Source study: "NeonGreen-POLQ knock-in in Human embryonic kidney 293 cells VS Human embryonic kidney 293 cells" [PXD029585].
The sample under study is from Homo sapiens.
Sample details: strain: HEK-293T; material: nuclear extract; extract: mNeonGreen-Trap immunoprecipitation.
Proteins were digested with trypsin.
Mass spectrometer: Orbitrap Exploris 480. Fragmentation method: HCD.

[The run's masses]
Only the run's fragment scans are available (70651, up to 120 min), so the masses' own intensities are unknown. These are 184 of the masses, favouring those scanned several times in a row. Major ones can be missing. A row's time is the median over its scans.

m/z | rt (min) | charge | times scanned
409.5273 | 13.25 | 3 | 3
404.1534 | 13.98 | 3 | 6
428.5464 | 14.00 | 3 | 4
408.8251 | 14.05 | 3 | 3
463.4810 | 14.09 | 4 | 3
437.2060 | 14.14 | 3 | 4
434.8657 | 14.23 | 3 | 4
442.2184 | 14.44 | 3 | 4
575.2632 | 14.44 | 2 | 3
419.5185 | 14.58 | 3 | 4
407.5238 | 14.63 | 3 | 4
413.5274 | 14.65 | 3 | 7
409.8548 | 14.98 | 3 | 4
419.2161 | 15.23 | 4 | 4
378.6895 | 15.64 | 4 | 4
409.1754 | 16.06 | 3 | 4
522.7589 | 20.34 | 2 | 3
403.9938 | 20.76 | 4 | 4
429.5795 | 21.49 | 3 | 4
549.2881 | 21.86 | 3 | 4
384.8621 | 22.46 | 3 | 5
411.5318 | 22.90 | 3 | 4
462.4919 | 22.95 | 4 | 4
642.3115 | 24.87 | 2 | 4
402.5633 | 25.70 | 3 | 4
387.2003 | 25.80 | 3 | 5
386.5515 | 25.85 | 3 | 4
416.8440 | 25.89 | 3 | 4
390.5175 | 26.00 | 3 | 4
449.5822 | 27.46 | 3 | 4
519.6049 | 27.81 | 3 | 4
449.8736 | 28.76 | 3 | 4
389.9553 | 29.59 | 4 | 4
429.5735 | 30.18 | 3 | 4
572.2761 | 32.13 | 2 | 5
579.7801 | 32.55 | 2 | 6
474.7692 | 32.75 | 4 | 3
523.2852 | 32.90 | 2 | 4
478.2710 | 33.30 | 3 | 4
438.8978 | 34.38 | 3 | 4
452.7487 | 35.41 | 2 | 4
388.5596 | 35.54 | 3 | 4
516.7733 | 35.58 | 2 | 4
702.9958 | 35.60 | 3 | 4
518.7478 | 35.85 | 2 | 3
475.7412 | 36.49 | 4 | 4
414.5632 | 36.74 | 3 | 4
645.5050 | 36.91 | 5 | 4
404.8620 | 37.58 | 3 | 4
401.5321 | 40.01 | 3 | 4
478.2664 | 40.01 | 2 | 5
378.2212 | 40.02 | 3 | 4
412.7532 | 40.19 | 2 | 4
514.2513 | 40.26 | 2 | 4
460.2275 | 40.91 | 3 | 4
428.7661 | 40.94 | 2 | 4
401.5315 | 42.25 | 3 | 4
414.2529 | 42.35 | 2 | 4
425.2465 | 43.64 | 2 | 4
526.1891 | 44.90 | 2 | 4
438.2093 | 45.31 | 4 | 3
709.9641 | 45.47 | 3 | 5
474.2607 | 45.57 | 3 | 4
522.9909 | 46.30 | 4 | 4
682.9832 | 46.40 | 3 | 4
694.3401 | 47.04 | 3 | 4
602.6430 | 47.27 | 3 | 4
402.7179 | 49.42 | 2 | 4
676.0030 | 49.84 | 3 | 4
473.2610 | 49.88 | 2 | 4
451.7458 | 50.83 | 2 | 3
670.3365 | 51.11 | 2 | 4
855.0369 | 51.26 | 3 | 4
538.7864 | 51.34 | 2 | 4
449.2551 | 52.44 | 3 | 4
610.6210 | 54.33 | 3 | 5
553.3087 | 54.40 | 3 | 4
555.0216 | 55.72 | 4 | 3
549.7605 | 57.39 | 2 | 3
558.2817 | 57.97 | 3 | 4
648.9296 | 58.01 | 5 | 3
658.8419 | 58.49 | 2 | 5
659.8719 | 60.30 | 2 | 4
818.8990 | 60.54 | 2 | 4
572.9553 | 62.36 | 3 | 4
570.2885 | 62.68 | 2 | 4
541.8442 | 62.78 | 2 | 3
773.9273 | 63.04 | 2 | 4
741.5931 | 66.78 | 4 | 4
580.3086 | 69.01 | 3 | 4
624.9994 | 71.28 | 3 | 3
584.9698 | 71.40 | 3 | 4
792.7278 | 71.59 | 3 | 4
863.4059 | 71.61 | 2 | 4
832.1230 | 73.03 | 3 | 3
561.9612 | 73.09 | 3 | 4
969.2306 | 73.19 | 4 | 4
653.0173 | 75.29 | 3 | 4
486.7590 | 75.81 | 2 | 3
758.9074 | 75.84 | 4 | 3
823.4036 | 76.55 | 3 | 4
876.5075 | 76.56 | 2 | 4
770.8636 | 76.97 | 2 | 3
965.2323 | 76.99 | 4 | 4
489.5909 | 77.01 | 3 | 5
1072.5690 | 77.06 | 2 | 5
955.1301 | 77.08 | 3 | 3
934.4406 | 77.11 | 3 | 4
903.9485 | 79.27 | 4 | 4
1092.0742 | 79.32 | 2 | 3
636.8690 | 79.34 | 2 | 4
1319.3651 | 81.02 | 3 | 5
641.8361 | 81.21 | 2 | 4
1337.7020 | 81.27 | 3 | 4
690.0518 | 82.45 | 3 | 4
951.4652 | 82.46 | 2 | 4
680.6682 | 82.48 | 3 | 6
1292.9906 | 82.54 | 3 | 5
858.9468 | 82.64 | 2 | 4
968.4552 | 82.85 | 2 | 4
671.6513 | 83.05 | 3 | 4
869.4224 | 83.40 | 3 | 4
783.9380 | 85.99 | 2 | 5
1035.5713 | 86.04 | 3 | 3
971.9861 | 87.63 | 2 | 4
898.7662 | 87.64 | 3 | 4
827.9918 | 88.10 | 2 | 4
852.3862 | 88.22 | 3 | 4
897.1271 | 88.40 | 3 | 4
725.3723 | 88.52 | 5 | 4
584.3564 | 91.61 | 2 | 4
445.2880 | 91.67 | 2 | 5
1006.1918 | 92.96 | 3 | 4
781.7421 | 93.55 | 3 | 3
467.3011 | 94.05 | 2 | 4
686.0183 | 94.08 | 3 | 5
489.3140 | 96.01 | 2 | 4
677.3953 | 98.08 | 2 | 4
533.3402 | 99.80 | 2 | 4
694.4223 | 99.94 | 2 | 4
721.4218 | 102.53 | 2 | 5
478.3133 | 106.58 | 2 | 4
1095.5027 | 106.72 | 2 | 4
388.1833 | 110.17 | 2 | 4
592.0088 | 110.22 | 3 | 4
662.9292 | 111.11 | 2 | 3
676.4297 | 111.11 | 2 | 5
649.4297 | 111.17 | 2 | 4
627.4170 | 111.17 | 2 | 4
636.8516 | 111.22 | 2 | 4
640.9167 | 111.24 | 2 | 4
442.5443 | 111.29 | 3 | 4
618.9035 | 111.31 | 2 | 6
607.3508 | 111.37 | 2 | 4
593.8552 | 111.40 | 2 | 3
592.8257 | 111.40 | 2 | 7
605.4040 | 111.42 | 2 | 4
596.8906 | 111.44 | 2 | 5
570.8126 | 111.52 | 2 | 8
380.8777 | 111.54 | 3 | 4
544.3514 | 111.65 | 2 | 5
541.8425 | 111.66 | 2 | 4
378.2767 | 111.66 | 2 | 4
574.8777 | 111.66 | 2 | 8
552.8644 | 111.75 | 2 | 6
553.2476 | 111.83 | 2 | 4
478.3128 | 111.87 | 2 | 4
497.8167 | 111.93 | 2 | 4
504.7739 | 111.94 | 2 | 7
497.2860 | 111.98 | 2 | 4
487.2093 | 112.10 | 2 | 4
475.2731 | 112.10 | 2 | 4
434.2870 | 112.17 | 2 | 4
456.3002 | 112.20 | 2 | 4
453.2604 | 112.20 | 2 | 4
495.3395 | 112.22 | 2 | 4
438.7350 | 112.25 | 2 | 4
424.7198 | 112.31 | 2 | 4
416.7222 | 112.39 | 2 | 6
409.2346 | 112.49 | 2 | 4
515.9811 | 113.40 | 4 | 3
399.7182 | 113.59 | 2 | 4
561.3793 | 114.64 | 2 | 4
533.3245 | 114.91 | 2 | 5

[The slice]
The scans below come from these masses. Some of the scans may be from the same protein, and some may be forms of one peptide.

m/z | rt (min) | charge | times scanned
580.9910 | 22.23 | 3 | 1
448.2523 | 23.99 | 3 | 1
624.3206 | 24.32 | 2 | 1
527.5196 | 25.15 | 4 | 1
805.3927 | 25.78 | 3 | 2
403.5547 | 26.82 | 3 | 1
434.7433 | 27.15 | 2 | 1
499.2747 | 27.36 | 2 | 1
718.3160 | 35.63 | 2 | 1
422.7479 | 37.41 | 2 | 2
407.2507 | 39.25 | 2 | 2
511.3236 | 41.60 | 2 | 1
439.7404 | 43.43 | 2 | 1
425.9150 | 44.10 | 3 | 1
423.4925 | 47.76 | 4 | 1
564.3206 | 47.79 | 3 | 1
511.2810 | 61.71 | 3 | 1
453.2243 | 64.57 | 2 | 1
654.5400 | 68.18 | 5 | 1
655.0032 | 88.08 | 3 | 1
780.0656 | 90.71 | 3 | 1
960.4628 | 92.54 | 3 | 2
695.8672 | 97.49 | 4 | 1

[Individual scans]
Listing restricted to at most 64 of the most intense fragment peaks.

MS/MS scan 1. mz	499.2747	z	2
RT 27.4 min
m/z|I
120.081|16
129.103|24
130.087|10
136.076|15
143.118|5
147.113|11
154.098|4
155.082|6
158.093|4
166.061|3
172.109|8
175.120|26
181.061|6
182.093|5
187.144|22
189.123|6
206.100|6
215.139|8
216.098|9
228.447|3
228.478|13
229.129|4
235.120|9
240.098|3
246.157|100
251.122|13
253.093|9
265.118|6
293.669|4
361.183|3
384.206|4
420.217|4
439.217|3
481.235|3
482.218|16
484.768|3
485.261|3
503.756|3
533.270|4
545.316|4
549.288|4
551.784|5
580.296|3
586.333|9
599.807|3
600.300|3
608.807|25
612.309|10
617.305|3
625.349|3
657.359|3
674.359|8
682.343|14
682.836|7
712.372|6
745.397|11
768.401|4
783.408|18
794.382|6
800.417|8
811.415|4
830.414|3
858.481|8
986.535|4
Best candidate: TLASALHER
How sure: 0.99
Assignments:
175.120: y1
187.144: a2
783.408: y7
215.139: b2
712.372: y6
158.093: y1-NH3
625.349: y5

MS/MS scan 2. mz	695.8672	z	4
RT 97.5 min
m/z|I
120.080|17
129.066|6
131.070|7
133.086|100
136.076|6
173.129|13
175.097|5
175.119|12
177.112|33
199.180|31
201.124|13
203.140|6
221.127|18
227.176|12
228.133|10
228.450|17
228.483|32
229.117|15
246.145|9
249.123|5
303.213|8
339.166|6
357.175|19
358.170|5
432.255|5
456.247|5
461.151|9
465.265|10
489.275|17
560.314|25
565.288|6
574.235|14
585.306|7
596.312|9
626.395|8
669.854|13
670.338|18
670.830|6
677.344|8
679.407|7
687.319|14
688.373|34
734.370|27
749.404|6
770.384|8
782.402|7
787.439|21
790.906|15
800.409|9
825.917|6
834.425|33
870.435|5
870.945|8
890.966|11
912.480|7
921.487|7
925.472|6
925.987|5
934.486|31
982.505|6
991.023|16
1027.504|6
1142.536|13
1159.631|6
Best candidate: IITDDEIISLSIEFFDQNRLDRK
How sure: 0.99
Assignments:
834.425: y13²⁺
199.180: a2
934.486: y15²⁺
734.370: y11²⁺
120.080: F immonium
991.023: y16²⁺
790.906: y12²⁺
687.319: b6
669.854: y10²⁺
227.176: b2
890.966: y14²⁺
465.265: y7²⁺
800.409: b7
596.312: y9²⁺
461.151: internal TDDE
303.213: y2
782.402: b7-H2O
982.505: b9-H2O
925.472: y15-H2O²⁺
825.917: y13-NH3²⁺

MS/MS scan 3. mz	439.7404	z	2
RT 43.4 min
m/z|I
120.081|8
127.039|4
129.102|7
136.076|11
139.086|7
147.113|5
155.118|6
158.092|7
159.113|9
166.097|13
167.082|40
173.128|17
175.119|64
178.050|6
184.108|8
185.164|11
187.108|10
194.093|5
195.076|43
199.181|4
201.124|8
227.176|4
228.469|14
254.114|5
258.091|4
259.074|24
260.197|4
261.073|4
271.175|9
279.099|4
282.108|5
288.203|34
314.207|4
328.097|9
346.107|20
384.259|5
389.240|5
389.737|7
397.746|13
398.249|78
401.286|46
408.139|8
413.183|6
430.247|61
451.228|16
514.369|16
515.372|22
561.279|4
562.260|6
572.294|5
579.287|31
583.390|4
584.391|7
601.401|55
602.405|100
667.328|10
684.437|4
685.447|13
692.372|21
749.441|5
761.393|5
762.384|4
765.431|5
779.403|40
Best candidate: VSIQFER
How sure: 0.90
Assignments:
175.119: y1
779.403: y6
579.287: y4
692.372: y5
451.228: y3
187.108: b2
159.113: a2
120.081: F immonium
158.092: y1-NH3
562.260: y4-NH3
761.393: y6-H2O
561.279: y4-H2O
762.384: y6-NH3

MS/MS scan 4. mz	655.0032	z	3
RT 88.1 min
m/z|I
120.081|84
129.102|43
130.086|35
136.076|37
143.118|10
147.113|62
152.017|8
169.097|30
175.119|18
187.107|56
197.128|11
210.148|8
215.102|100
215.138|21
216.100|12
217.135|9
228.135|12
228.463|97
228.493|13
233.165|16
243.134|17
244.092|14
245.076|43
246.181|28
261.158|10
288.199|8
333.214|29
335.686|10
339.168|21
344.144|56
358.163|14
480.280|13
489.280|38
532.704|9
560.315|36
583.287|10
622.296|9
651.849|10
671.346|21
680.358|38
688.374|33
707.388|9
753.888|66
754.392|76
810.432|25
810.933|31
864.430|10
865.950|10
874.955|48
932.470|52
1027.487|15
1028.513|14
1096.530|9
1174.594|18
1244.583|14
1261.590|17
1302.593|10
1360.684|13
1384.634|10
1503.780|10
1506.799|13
Best candidate: VDEIFGQLRDFYFSVK
How sure: 0.99
Assignments:
215.102: b2
120.081: F immonium
754.392: y12²⁺ isotope
753.888: y12²⁺
147.113: y1
187.107: a2
344.144: b3
932.470: y15²⁺
874.955: y14²⁺
245.076: internal DE
129.102: y1-H2O
680.358: y11²⁺
136.076: Y immonium
130.086: y1-NH3
810.933: y13²⁺ isotope
333.214: y3
246.181: y2
810.432: y13²⁺
215.138: internal EI-CO
671.346: y11-H2O²⁺
243.134: internal EI
233.165: internal IF-CO
358.163: internal DEI
480.280: y4
651.849: y10²⁺
865.950: y14-H2O²⁺
261.158: internal IF

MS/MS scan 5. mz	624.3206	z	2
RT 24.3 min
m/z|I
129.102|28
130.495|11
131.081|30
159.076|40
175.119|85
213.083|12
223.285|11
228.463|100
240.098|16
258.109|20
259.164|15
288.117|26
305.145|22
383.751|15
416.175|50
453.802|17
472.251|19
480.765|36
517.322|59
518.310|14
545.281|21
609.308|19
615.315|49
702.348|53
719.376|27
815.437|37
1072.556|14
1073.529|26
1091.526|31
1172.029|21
Best candidate: SAEQISDSVRR
How sure: 0.95
Assignments:
175.119: y1
517.322: y4
702.348: y6-NH3
416.175: b4
615.315: prec-H2O²⁺
159.076: b2
815.437: y7-NH3
480.765: y8²⁺
131.081: a2
719.376: y6
1073.529: b10
288.117: b3
545.281: y9²⁺
258.109: internal EQ
472.251: y8-NH3²⁺
240.098: internal EQ-H2O
1072.556: y9-NH3

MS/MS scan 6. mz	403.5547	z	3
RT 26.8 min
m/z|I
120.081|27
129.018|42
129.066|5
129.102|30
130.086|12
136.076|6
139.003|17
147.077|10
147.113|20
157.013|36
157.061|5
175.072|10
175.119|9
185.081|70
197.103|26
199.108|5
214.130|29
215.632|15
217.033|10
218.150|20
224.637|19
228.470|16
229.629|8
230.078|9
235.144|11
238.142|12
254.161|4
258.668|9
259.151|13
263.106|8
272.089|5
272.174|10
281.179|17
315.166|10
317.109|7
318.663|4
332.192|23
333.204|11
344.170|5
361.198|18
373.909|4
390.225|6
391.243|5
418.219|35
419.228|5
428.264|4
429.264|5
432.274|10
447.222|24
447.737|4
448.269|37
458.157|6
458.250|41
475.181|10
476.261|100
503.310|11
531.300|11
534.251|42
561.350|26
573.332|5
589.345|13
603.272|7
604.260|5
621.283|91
Best candidate: unassigned

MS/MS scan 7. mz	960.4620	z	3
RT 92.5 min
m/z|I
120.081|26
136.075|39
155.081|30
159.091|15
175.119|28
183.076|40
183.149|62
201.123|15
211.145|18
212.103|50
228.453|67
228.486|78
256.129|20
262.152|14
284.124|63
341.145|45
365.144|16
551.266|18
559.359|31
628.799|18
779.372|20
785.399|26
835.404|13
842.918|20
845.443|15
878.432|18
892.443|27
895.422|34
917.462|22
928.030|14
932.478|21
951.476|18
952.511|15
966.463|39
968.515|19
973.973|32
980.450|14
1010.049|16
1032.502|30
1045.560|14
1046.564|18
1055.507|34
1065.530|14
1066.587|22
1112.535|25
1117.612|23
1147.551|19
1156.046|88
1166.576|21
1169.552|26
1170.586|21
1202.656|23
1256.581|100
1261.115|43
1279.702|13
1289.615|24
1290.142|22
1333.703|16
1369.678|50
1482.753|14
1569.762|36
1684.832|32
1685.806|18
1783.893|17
Best candidate: (+42.01)-SATGPISNYYVDSLISHDNEDLLASR
How sure: 0.99
Assignments:
1256.581: y11
1156.046: y20²⁺
284.124: b3-H2O
183.149: internal PI-CO
1369.678: y12
341.145: b4-H2O
1261.115: y22²⁺
183.076: b2-H2O
136.075: Y immonium
1569.762: y14
1055.507: y18²⁺
973.973: y17²⁺
1684.832: y15
559.359: y5
155.081: internal GP
1032.502: y9
175.119: y1
892.443: y16²⁺
785.399: y14²⁺
1169.552: y10
1112.535: y19²⁺
1289.615: y23²⁺
917.462: y8
842.918: y15²⁺
256.129: internal TGP
1147.551: y20-NH3²⁺
211.145: internal PI
628.799: y11²⁺
1783.893: y16
365.144: internal SNY
201.123: internal IS
262.152: y2
1482.753: y13

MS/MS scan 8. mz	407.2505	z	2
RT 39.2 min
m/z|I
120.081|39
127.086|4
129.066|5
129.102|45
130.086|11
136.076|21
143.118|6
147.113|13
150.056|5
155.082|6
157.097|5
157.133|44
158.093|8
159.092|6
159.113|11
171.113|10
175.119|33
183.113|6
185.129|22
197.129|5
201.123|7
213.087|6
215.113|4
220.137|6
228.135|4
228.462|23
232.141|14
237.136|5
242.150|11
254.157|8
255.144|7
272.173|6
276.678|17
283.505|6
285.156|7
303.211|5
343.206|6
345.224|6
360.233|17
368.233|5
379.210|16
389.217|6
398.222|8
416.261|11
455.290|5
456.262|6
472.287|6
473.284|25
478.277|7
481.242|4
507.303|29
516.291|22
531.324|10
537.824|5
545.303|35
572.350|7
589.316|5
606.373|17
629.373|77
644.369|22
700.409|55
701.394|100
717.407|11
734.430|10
Best candidate: LAGVQLGR
How sure: 0.99
Assignments:
629.373: y6
700.409: y7
157.133: a2
175.119: y1
473.284: y4
185.129: b2
232.141: y2
242.150: b3
158.093: y1-NH3
285.156: internal GVQ
572.350: y5
345.224: y3
215.113: y2-NH3
228.135: internal AGV

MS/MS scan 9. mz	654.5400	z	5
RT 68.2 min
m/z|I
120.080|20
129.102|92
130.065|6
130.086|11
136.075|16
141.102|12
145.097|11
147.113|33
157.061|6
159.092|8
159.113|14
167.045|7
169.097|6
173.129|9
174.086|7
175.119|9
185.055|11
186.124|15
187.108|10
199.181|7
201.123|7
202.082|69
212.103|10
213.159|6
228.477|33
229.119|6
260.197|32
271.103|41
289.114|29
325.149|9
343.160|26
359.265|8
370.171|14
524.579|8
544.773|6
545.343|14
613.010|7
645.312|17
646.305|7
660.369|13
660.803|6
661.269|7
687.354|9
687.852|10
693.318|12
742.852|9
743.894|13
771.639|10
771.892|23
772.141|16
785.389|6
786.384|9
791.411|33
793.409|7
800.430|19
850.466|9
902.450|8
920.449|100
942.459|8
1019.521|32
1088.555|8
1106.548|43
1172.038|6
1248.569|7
Best candidate: GKPNWEHLNEDLHVLITVEDAQNRAEIK
How sure: 0.90
Assignments:
129.102: y1-H2O
147.113: y1
260.197: y2
800.430: y14²⁺
186.124: b2
743.894: y13²⁺
130.086: y1-NH3
687.852: y12²⁺ isotope
687.354: y12²⁺
1088.555: y19-NH3²⁺
159.092: W immonium
660.803: b11²⁺
169.097: b2-NH3
Likely interfering peptide: SNSVEMDWVLK, 2+, precursor 654.32. Ions: b2 202.082, b3 289.114, y3 359.265, y4 545.343, y5 660.369, y6 791.411, y7 920.449, y8 1019.521, y9 1106.548

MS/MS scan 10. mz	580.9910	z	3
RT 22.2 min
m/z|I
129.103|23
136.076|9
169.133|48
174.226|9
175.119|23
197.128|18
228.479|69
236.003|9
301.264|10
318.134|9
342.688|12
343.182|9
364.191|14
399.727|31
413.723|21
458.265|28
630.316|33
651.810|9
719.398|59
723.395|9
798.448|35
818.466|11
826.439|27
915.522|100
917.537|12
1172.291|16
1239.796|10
Best candidate: RDETKPVPVTSEVKR
How sure: 0.90
Assignments:
915.522: y8
719.398: y6
169.133: internal PV-CO
798.448: a7
630.316: b5
458.265: y8²⁺
826.439: b7
175.119: y1
413.723: b7²⁺
197.128: internal PV
364.191: b6²⁺
818.466: y7

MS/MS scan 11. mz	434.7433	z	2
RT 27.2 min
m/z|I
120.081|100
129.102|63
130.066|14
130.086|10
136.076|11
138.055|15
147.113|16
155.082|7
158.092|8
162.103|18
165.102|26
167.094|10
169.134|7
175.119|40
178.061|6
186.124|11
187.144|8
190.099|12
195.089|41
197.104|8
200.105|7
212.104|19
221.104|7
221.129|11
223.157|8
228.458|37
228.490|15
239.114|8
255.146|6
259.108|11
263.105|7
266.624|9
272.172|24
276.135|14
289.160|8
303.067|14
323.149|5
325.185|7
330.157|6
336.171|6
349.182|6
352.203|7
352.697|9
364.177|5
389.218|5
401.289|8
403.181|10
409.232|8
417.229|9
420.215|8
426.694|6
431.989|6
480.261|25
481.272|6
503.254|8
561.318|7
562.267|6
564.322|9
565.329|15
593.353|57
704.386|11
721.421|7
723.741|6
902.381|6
Best candidate: FQLAHPR
How sure: 0.99
Assignments:
120.081: F immonium
593.353: y5
175.119: y1
480.261: y4
272.172: y2
276.135: b2
704.386: y6-NH3
259.108: b2-NH3
352.697: y6-NH3²⁺
409.232: y3
158.092: y1-NH3
721.421: y6
255.146: y2-NH3
389.218: b3

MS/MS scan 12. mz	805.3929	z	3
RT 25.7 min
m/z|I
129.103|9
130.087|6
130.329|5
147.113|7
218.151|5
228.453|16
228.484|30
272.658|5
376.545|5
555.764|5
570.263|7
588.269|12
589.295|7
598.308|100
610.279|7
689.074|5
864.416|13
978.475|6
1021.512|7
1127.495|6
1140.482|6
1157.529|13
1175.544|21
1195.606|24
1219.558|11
Best candidate: none found

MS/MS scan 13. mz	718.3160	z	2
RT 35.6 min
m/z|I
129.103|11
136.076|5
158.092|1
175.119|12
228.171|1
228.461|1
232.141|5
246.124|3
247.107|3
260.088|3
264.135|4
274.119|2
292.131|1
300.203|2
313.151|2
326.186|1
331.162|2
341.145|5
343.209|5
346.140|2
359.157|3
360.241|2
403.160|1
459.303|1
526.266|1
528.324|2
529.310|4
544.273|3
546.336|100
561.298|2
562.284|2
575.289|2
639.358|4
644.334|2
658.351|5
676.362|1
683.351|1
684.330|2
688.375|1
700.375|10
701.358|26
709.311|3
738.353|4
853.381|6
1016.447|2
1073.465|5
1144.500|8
Best candidate: QYAGYDYSQQGR
How sure: 0.99
Assignments:
175.119: y1
1144.500: y10
853.381: y7
1073.465: y9
232.141: y2
136.076: Y immonium
738.353: y6
264.135: a2
709.311: prec-H2O²⁺
575.289: y5
346.140: b3-NH3
274.119: b2-H2O
1016.447: y8
292.131: b2
403.160: b4-NH3
158.092: y1-NH3

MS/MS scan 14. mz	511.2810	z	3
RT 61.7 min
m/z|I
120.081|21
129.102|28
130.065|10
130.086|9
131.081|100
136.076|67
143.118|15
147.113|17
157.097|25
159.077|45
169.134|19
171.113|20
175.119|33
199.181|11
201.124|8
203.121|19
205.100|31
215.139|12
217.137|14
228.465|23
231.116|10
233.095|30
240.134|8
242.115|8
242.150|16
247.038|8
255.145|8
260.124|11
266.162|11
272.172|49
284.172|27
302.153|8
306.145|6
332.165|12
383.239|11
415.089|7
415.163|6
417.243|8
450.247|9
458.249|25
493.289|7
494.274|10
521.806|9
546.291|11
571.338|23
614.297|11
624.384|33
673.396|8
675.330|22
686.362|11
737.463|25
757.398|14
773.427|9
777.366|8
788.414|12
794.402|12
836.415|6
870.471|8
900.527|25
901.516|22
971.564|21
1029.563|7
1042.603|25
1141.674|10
Best candidate: SATMVAAYLIQVHK
How sure: 0.99
Assignments:
131.081: a2
136.076: Y immonium
159.077: b2
624.384: y5
205.100: internal TM-CO
233.095: internal TM
129.102: y1-H2O
284.172: y2
737.463: y6
1042.603: y9
900.527: y7
571.338: y10²⁺
971.564: y8
171.113: internal VA
203.121: internal MV-CO
147.113: y1
242.150: internal IQ
143.118: internal VA-CO
332.165: internal TMV
260.124: b3
266.162: y2-H2O
614.297: b7-H2O
383.239: y3
494.274: y4-NH3
1141.674: y10
231.116: internal MV
130.086: y1-NH3
521.806: y9²⁺
302.153: internal MVA
242.115: b3-H2O
777.366: b8-H2O
493.289: y4-H2O
306.145: internal AAY

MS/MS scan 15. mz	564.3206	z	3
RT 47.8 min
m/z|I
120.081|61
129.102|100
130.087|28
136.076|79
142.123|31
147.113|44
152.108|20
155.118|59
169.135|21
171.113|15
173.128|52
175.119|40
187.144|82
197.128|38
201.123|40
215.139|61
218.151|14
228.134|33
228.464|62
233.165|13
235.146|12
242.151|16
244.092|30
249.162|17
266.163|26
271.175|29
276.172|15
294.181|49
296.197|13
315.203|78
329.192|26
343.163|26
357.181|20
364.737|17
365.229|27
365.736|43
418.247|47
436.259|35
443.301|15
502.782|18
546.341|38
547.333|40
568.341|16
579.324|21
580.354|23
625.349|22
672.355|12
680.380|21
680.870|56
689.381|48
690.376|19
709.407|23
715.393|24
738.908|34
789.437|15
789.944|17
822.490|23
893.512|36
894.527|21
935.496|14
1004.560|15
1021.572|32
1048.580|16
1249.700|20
Best candidate: LTVQDIQALEHKPAK
How sure: 0.99
Assignments:
129.102: y1-H2O
187.144: a2
315.203: y3
215.139: b2
680.870: y12-NH3²⁺
689.381: y12²⁺
147.113: y1
201.123: y2-NH3
197.128: b2-H2O
893.512: y8
738.908: y13²⁺
1021.572: y9
130.087: y1-NH3
343.163: internal VQD
709.407: y6
822.490: y7
580.354: y5
625.349: y11²⁺
680.380: b12-NH3²⁺
1249.700: y11
502.782: y9-NH3²⁺
789.944: y14²⁺ isotope
443.301: y4
789.437: y14²⁺
1004.560: y9-NH3
218.151: y2
296.197: b3-H2O

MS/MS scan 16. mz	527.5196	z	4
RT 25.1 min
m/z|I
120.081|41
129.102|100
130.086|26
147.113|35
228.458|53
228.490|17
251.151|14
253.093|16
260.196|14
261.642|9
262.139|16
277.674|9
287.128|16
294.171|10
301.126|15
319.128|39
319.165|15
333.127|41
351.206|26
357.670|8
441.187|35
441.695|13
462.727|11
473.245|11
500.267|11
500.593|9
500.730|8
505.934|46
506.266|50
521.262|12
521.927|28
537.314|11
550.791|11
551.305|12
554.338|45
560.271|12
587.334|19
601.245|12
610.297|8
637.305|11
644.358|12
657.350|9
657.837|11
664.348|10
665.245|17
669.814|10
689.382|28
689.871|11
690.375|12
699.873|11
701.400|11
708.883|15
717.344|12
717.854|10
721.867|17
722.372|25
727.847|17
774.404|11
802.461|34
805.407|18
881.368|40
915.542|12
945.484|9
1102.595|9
Best candidate: KESSQMESVKEEKPTEIK
How sure: 0.90
Assignments:
129.102: y1-H2O
147.113: y1
130.086: y1-NH3
587.334: y5
708.883: y12²⁺
260.196: y2
551.305: y9²⁺
644.358: y11²⁺
560.271: b5
774.404: y13²⁺
699.873: y12-H2O²⁺
294.171: y5²⁺

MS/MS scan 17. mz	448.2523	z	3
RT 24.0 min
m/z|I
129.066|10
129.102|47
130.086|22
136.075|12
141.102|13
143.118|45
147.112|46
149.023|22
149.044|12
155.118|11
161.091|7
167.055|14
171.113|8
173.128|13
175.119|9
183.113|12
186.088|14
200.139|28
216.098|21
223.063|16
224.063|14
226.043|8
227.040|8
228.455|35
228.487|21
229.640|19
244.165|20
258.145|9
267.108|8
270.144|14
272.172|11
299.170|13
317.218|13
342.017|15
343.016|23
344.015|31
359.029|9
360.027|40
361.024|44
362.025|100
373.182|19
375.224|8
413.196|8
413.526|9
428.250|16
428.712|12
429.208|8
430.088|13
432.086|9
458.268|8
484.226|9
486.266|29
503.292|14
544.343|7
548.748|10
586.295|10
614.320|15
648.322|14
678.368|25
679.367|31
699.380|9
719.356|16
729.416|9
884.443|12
Best candidate: SREIQGQVQAVK
How sure: 0.99
Assignments:
129.102: y1-H2O
147.112: y1
486.266: b4
130.086: y1-NH3
373.182: b3
428.250: y4-NH3
614.320: b5
317.218: y3
458.268: a4
544.343: y5

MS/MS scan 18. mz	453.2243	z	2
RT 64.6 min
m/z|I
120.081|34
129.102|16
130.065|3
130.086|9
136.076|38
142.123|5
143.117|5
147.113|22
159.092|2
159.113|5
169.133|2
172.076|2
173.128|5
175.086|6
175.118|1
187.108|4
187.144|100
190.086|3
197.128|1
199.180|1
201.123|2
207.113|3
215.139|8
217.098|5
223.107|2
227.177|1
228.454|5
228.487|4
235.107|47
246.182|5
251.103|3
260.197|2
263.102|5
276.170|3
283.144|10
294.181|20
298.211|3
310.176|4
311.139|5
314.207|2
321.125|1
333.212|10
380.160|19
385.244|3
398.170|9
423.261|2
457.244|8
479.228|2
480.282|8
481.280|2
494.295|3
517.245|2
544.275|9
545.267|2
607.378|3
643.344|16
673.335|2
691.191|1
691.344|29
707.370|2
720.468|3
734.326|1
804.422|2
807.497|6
Compared with scan 4, the neutral mass is about 1057.55 Da lighter. The peaks in common include scan 4's y1, y2, y3 and y4.
Best candidate: DFYFSVK
How sure: 0.98
Assignments:
235.107: a2
136.076: Y immonium
120.081: F immonium
147.113: y1
129.102: y1-H2O
643.344: y5
333.212: y3
398.170: a3
130.086: y1-NH3
480.282: y4
246.182: y2
263.102: b2

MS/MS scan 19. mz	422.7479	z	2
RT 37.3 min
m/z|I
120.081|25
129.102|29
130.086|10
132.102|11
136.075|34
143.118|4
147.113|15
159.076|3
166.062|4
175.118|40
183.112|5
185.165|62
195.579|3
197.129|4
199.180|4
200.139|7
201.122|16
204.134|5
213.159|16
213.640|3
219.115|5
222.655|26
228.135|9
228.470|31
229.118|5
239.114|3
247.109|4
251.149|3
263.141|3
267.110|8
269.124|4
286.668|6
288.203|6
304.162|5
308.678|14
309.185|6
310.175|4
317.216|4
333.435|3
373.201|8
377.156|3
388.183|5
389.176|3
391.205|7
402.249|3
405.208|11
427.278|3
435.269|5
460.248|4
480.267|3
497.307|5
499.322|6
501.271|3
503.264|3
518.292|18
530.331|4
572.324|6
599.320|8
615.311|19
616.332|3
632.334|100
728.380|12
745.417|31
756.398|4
Best candidate: VLNLTER
How sure: 0.99
Assignments:
632.334: y5
185.165: a2
175.118: y1
745.417: y6
615.311: y5-NH3
518.292: y4
213.159: b2
405.208: y3
228.135: internal LN
200.139: internal LN-CO
388.183: y3-NH3
304.162: y2
310.175: b3-NH3

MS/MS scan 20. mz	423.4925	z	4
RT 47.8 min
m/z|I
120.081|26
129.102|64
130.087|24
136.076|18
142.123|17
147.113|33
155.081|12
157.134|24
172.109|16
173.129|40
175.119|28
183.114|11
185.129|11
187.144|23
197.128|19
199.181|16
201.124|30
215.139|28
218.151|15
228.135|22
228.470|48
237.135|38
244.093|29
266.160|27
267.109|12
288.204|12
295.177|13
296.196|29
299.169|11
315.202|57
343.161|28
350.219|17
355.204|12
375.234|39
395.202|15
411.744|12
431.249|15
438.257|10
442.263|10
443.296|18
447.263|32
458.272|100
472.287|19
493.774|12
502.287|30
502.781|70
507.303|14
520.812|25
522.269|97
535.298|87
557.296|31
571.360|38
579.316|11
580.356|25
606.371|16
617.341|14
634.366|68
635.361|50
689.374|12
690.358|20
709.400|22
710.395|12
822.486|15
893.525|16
The same neutral mass as scan 15, in a different charge state and at about the same time. Recurring here: that scan's y2, y3, y4, y5, y6, y7, y8 and y12²⁺.
Best candidate: LTVQDIQALEHKPAK
How sure: 0.99
Assignments:
502.781: y9-NH3²⁺
129.102: y1-H2O
315.202: y3
237.135: y6³⁺
147.113: y1
447.263: y8²⁺
557.296: b5
201.124: y2-NH3
502.287: y9-H2O²⁺
296.196: b3-H2O
343.161: internal VQD
215.139: b2
580.356: y5
130.087: y1-NH3
187.144: a2
709.400: y6
197.128: b2-H2O
443.296: y4
893.525: y8
822.486: y7
218.151: y2
395.202: internal EHK
689.374: y12²⁺
411.744: y7²⁺
355.204: y6²⁺
438.257: y8-H2O²⁺
442.263: b4
Likely interfering peptide: VHIGQVIM(+15.99)SIR, 3+, precursor 423.58. Ions: y1 175.119, y2 288.204, b3 350.219, y3 375.234, y4 522.269, b5 535.298, b6 634.366

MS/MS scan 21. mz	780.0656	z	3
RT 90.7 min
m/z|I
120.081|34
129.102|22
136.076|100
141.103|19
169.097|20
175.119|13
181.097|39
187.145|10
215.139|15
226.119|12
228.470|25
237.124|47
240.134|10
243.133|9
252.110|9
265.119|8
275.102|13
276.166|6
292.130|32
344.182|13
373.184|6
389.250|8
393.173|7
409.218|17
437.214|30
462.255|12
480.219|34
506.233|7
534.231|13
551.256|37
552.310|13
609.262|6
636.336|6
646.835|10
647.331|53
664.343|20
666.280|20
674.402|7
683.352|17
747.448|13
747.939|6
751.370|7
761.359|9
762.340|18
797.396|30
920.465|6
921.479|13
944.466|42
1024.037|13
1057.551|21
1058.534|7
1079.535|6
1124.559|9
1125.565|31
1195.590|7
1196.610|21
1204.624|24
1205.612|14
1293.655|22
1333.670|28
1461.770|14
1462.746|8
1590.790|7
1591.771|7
Best candidate: YQTLELEKEFLFNMYLTR
How sure: 0.99
Assignments:
136.076: Y immonium
944.466: y7
120.081: F immonium
292.130: b2
797.396: y6
1333.670: y10
1204.624: y9
1057.551: y8
683.352: y5
1461.770: y11
344.182: internal TLE
175.119: y1
1024.037: y16²⁺
275.102: b2-NH3
552.310: y4
389.250: y3
1590.790: y12
393.173: b3
276.166: y2
1079.535: y17-NH3²⁺

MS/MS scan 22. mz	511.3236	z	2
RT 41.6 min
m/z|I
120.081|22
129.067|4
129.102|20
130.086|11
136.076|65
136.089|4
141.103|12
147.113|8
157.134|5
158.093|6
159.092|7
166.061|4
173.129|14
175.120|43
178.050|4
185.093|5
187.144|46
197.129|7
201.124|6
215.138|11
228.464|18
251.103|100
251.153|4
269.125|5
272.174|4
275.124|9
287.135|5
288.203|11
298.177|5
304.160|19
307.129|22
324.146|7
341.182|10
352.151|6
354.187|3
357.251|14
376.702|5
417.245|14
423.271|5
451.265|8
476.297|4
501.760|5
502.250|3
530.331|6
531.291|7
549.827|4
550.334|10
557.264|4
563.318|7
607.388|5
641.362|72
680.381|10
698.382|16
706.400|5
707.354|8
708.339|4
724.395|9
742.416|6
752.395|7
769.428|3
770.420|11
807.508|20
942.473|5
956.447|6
Best candidate: TLTVLHPLK
How sure: 0.50
Alternatives: something unlisted (0.50)
Assignments:
187.144: a2
129.102: y1-H2O
807.508: y7
357.251: y3
215.138: b2
130.086: y1-NH3
147.113: y1
197.129: b2-H2O
298.177: b3-H2O
607.388: y5
476.297: y4-H2O

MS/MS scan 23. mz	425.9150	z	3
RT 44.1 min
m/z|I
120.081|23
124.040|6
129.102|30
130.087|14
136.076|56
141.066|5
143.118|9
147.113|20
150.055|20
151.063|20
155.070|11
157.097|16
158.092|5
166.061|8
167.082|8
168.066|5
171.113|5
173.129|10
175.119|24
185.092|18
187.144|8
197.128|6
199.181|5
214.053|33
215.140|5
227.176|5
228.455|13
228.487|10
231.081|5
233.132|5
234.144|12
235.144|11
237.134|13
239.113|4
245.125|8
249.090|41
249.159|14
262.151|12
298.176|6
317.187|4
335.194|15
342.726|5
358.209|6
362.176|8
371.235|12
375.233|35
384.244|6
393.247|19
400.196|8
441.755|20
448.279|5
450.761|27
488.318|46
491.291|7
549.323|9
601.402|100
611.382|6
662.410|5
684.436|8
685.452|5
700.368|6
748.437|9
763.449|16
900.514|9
Best candidate: LYVHTLTITSK
How sure: 0.99
Assignments:
136.076: Y immonium
129.102: y1-H2O
450.761: y8²⁺
441.755: y8-H2O²⁺
147.113: y1
763.449: y7
335.194: y3
249.159: a2
130.087: y1-NH3
234.144: y2
549.323: y5
900.514: y8
400.196: internal YVH
491.291: y9-H2O²⁺
358.209: b3-H2O
448.279: y4
662.410: y6

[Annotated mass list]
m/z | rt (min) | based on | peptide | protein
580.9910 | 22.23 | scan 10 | RDETKPVPVTSEVKR | ESCO1
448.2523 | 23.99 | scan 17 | SREIQGQVQAVK | ESCO1
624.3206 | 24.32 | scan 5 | SAEQISDSVRR | SCO2
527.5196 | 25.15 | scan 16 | KESSQMESVKEEKPTEIK | ESCO1
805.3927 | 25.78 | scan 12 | unassigned | -
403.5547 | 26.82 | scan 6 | unassigned | -
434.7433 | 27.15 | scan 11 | FQLAHPR | PRR11
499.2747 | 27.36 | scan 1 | TLASALHER | UGT8
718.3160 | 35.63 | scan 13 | QYAGYDYSQQGR | YIPF5
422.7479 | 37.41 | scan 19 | VLNLTER | HOXC9
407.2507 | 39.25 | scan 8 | LAGVQLGR | PEX12
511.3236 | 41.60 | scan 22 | TLTVLHPLK (only a guess) | YIPF5, if the peptide is right
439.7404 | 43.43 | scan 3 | VSIQFER | PIGT
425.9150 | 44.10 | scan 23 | LYVHTLTITSK | PIGT
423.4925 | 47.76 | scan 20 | LTVQDIQALEHKPAK | PEX12
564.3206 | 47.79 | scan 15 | LTVQDIQALEHKPAK | PEX12
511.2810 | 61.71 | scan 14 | SATMVAAYLIQVHK | PTPMT1
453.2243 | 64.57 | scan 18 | DFYFSVK | GAR1
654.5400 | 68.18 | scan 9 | GKPNWEHLNEDLHVLITVEDAQNRAEIK | QKI
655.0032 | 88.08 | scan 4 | VDEIFGQLRDFYFSVK | GAR1
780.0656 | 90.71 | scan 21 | YQTLELEKEFLFNMYLTR | HOXC9 (or a close relative)
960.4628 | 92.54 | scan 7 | (+42.01)-SATGPISNYYVDSLISHDNEDLLASR | HOXC9
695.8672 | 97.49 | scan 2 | IITDDEIISLSIEFFDQNRLDRK | BMI1

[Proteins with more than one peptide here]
- Scans 3 and 23: 2 peptides of GPI-anchor transamidase component PIGT (PIGT, Q969N2). These scans cover residues 395-405 and 442-448 of its 578 residues.
- Scans 4 and 18: 2 peptides of H/ACA ribonucleoprotein complex subunit 1 (GAR1, Q9NY12). These scans cover residues 113-128 of its 217 residues.
- Scans 7, 19 and 21: 3 peptides of Homeobox protein Hox-C9 (HOXC9, P31274). These scans cover residues 2-27, 202-219 and 228-234 of its 260 residues. 1 of the peptides could also come from a close relative.
- Scans 8, 15 and 20: 2 peptides of Peroxisome assembly protein 12 (PEX12, O00623). These scans cover residues 195-217 of its 359 residues.
- Scans 10, 16 and 17: 3 peptides of N-acetyltransferase ESCO1 (ESCO1, Q5FWF5). These scans cover residues 138-149, 234-248 and 323-340 of its 840 residues.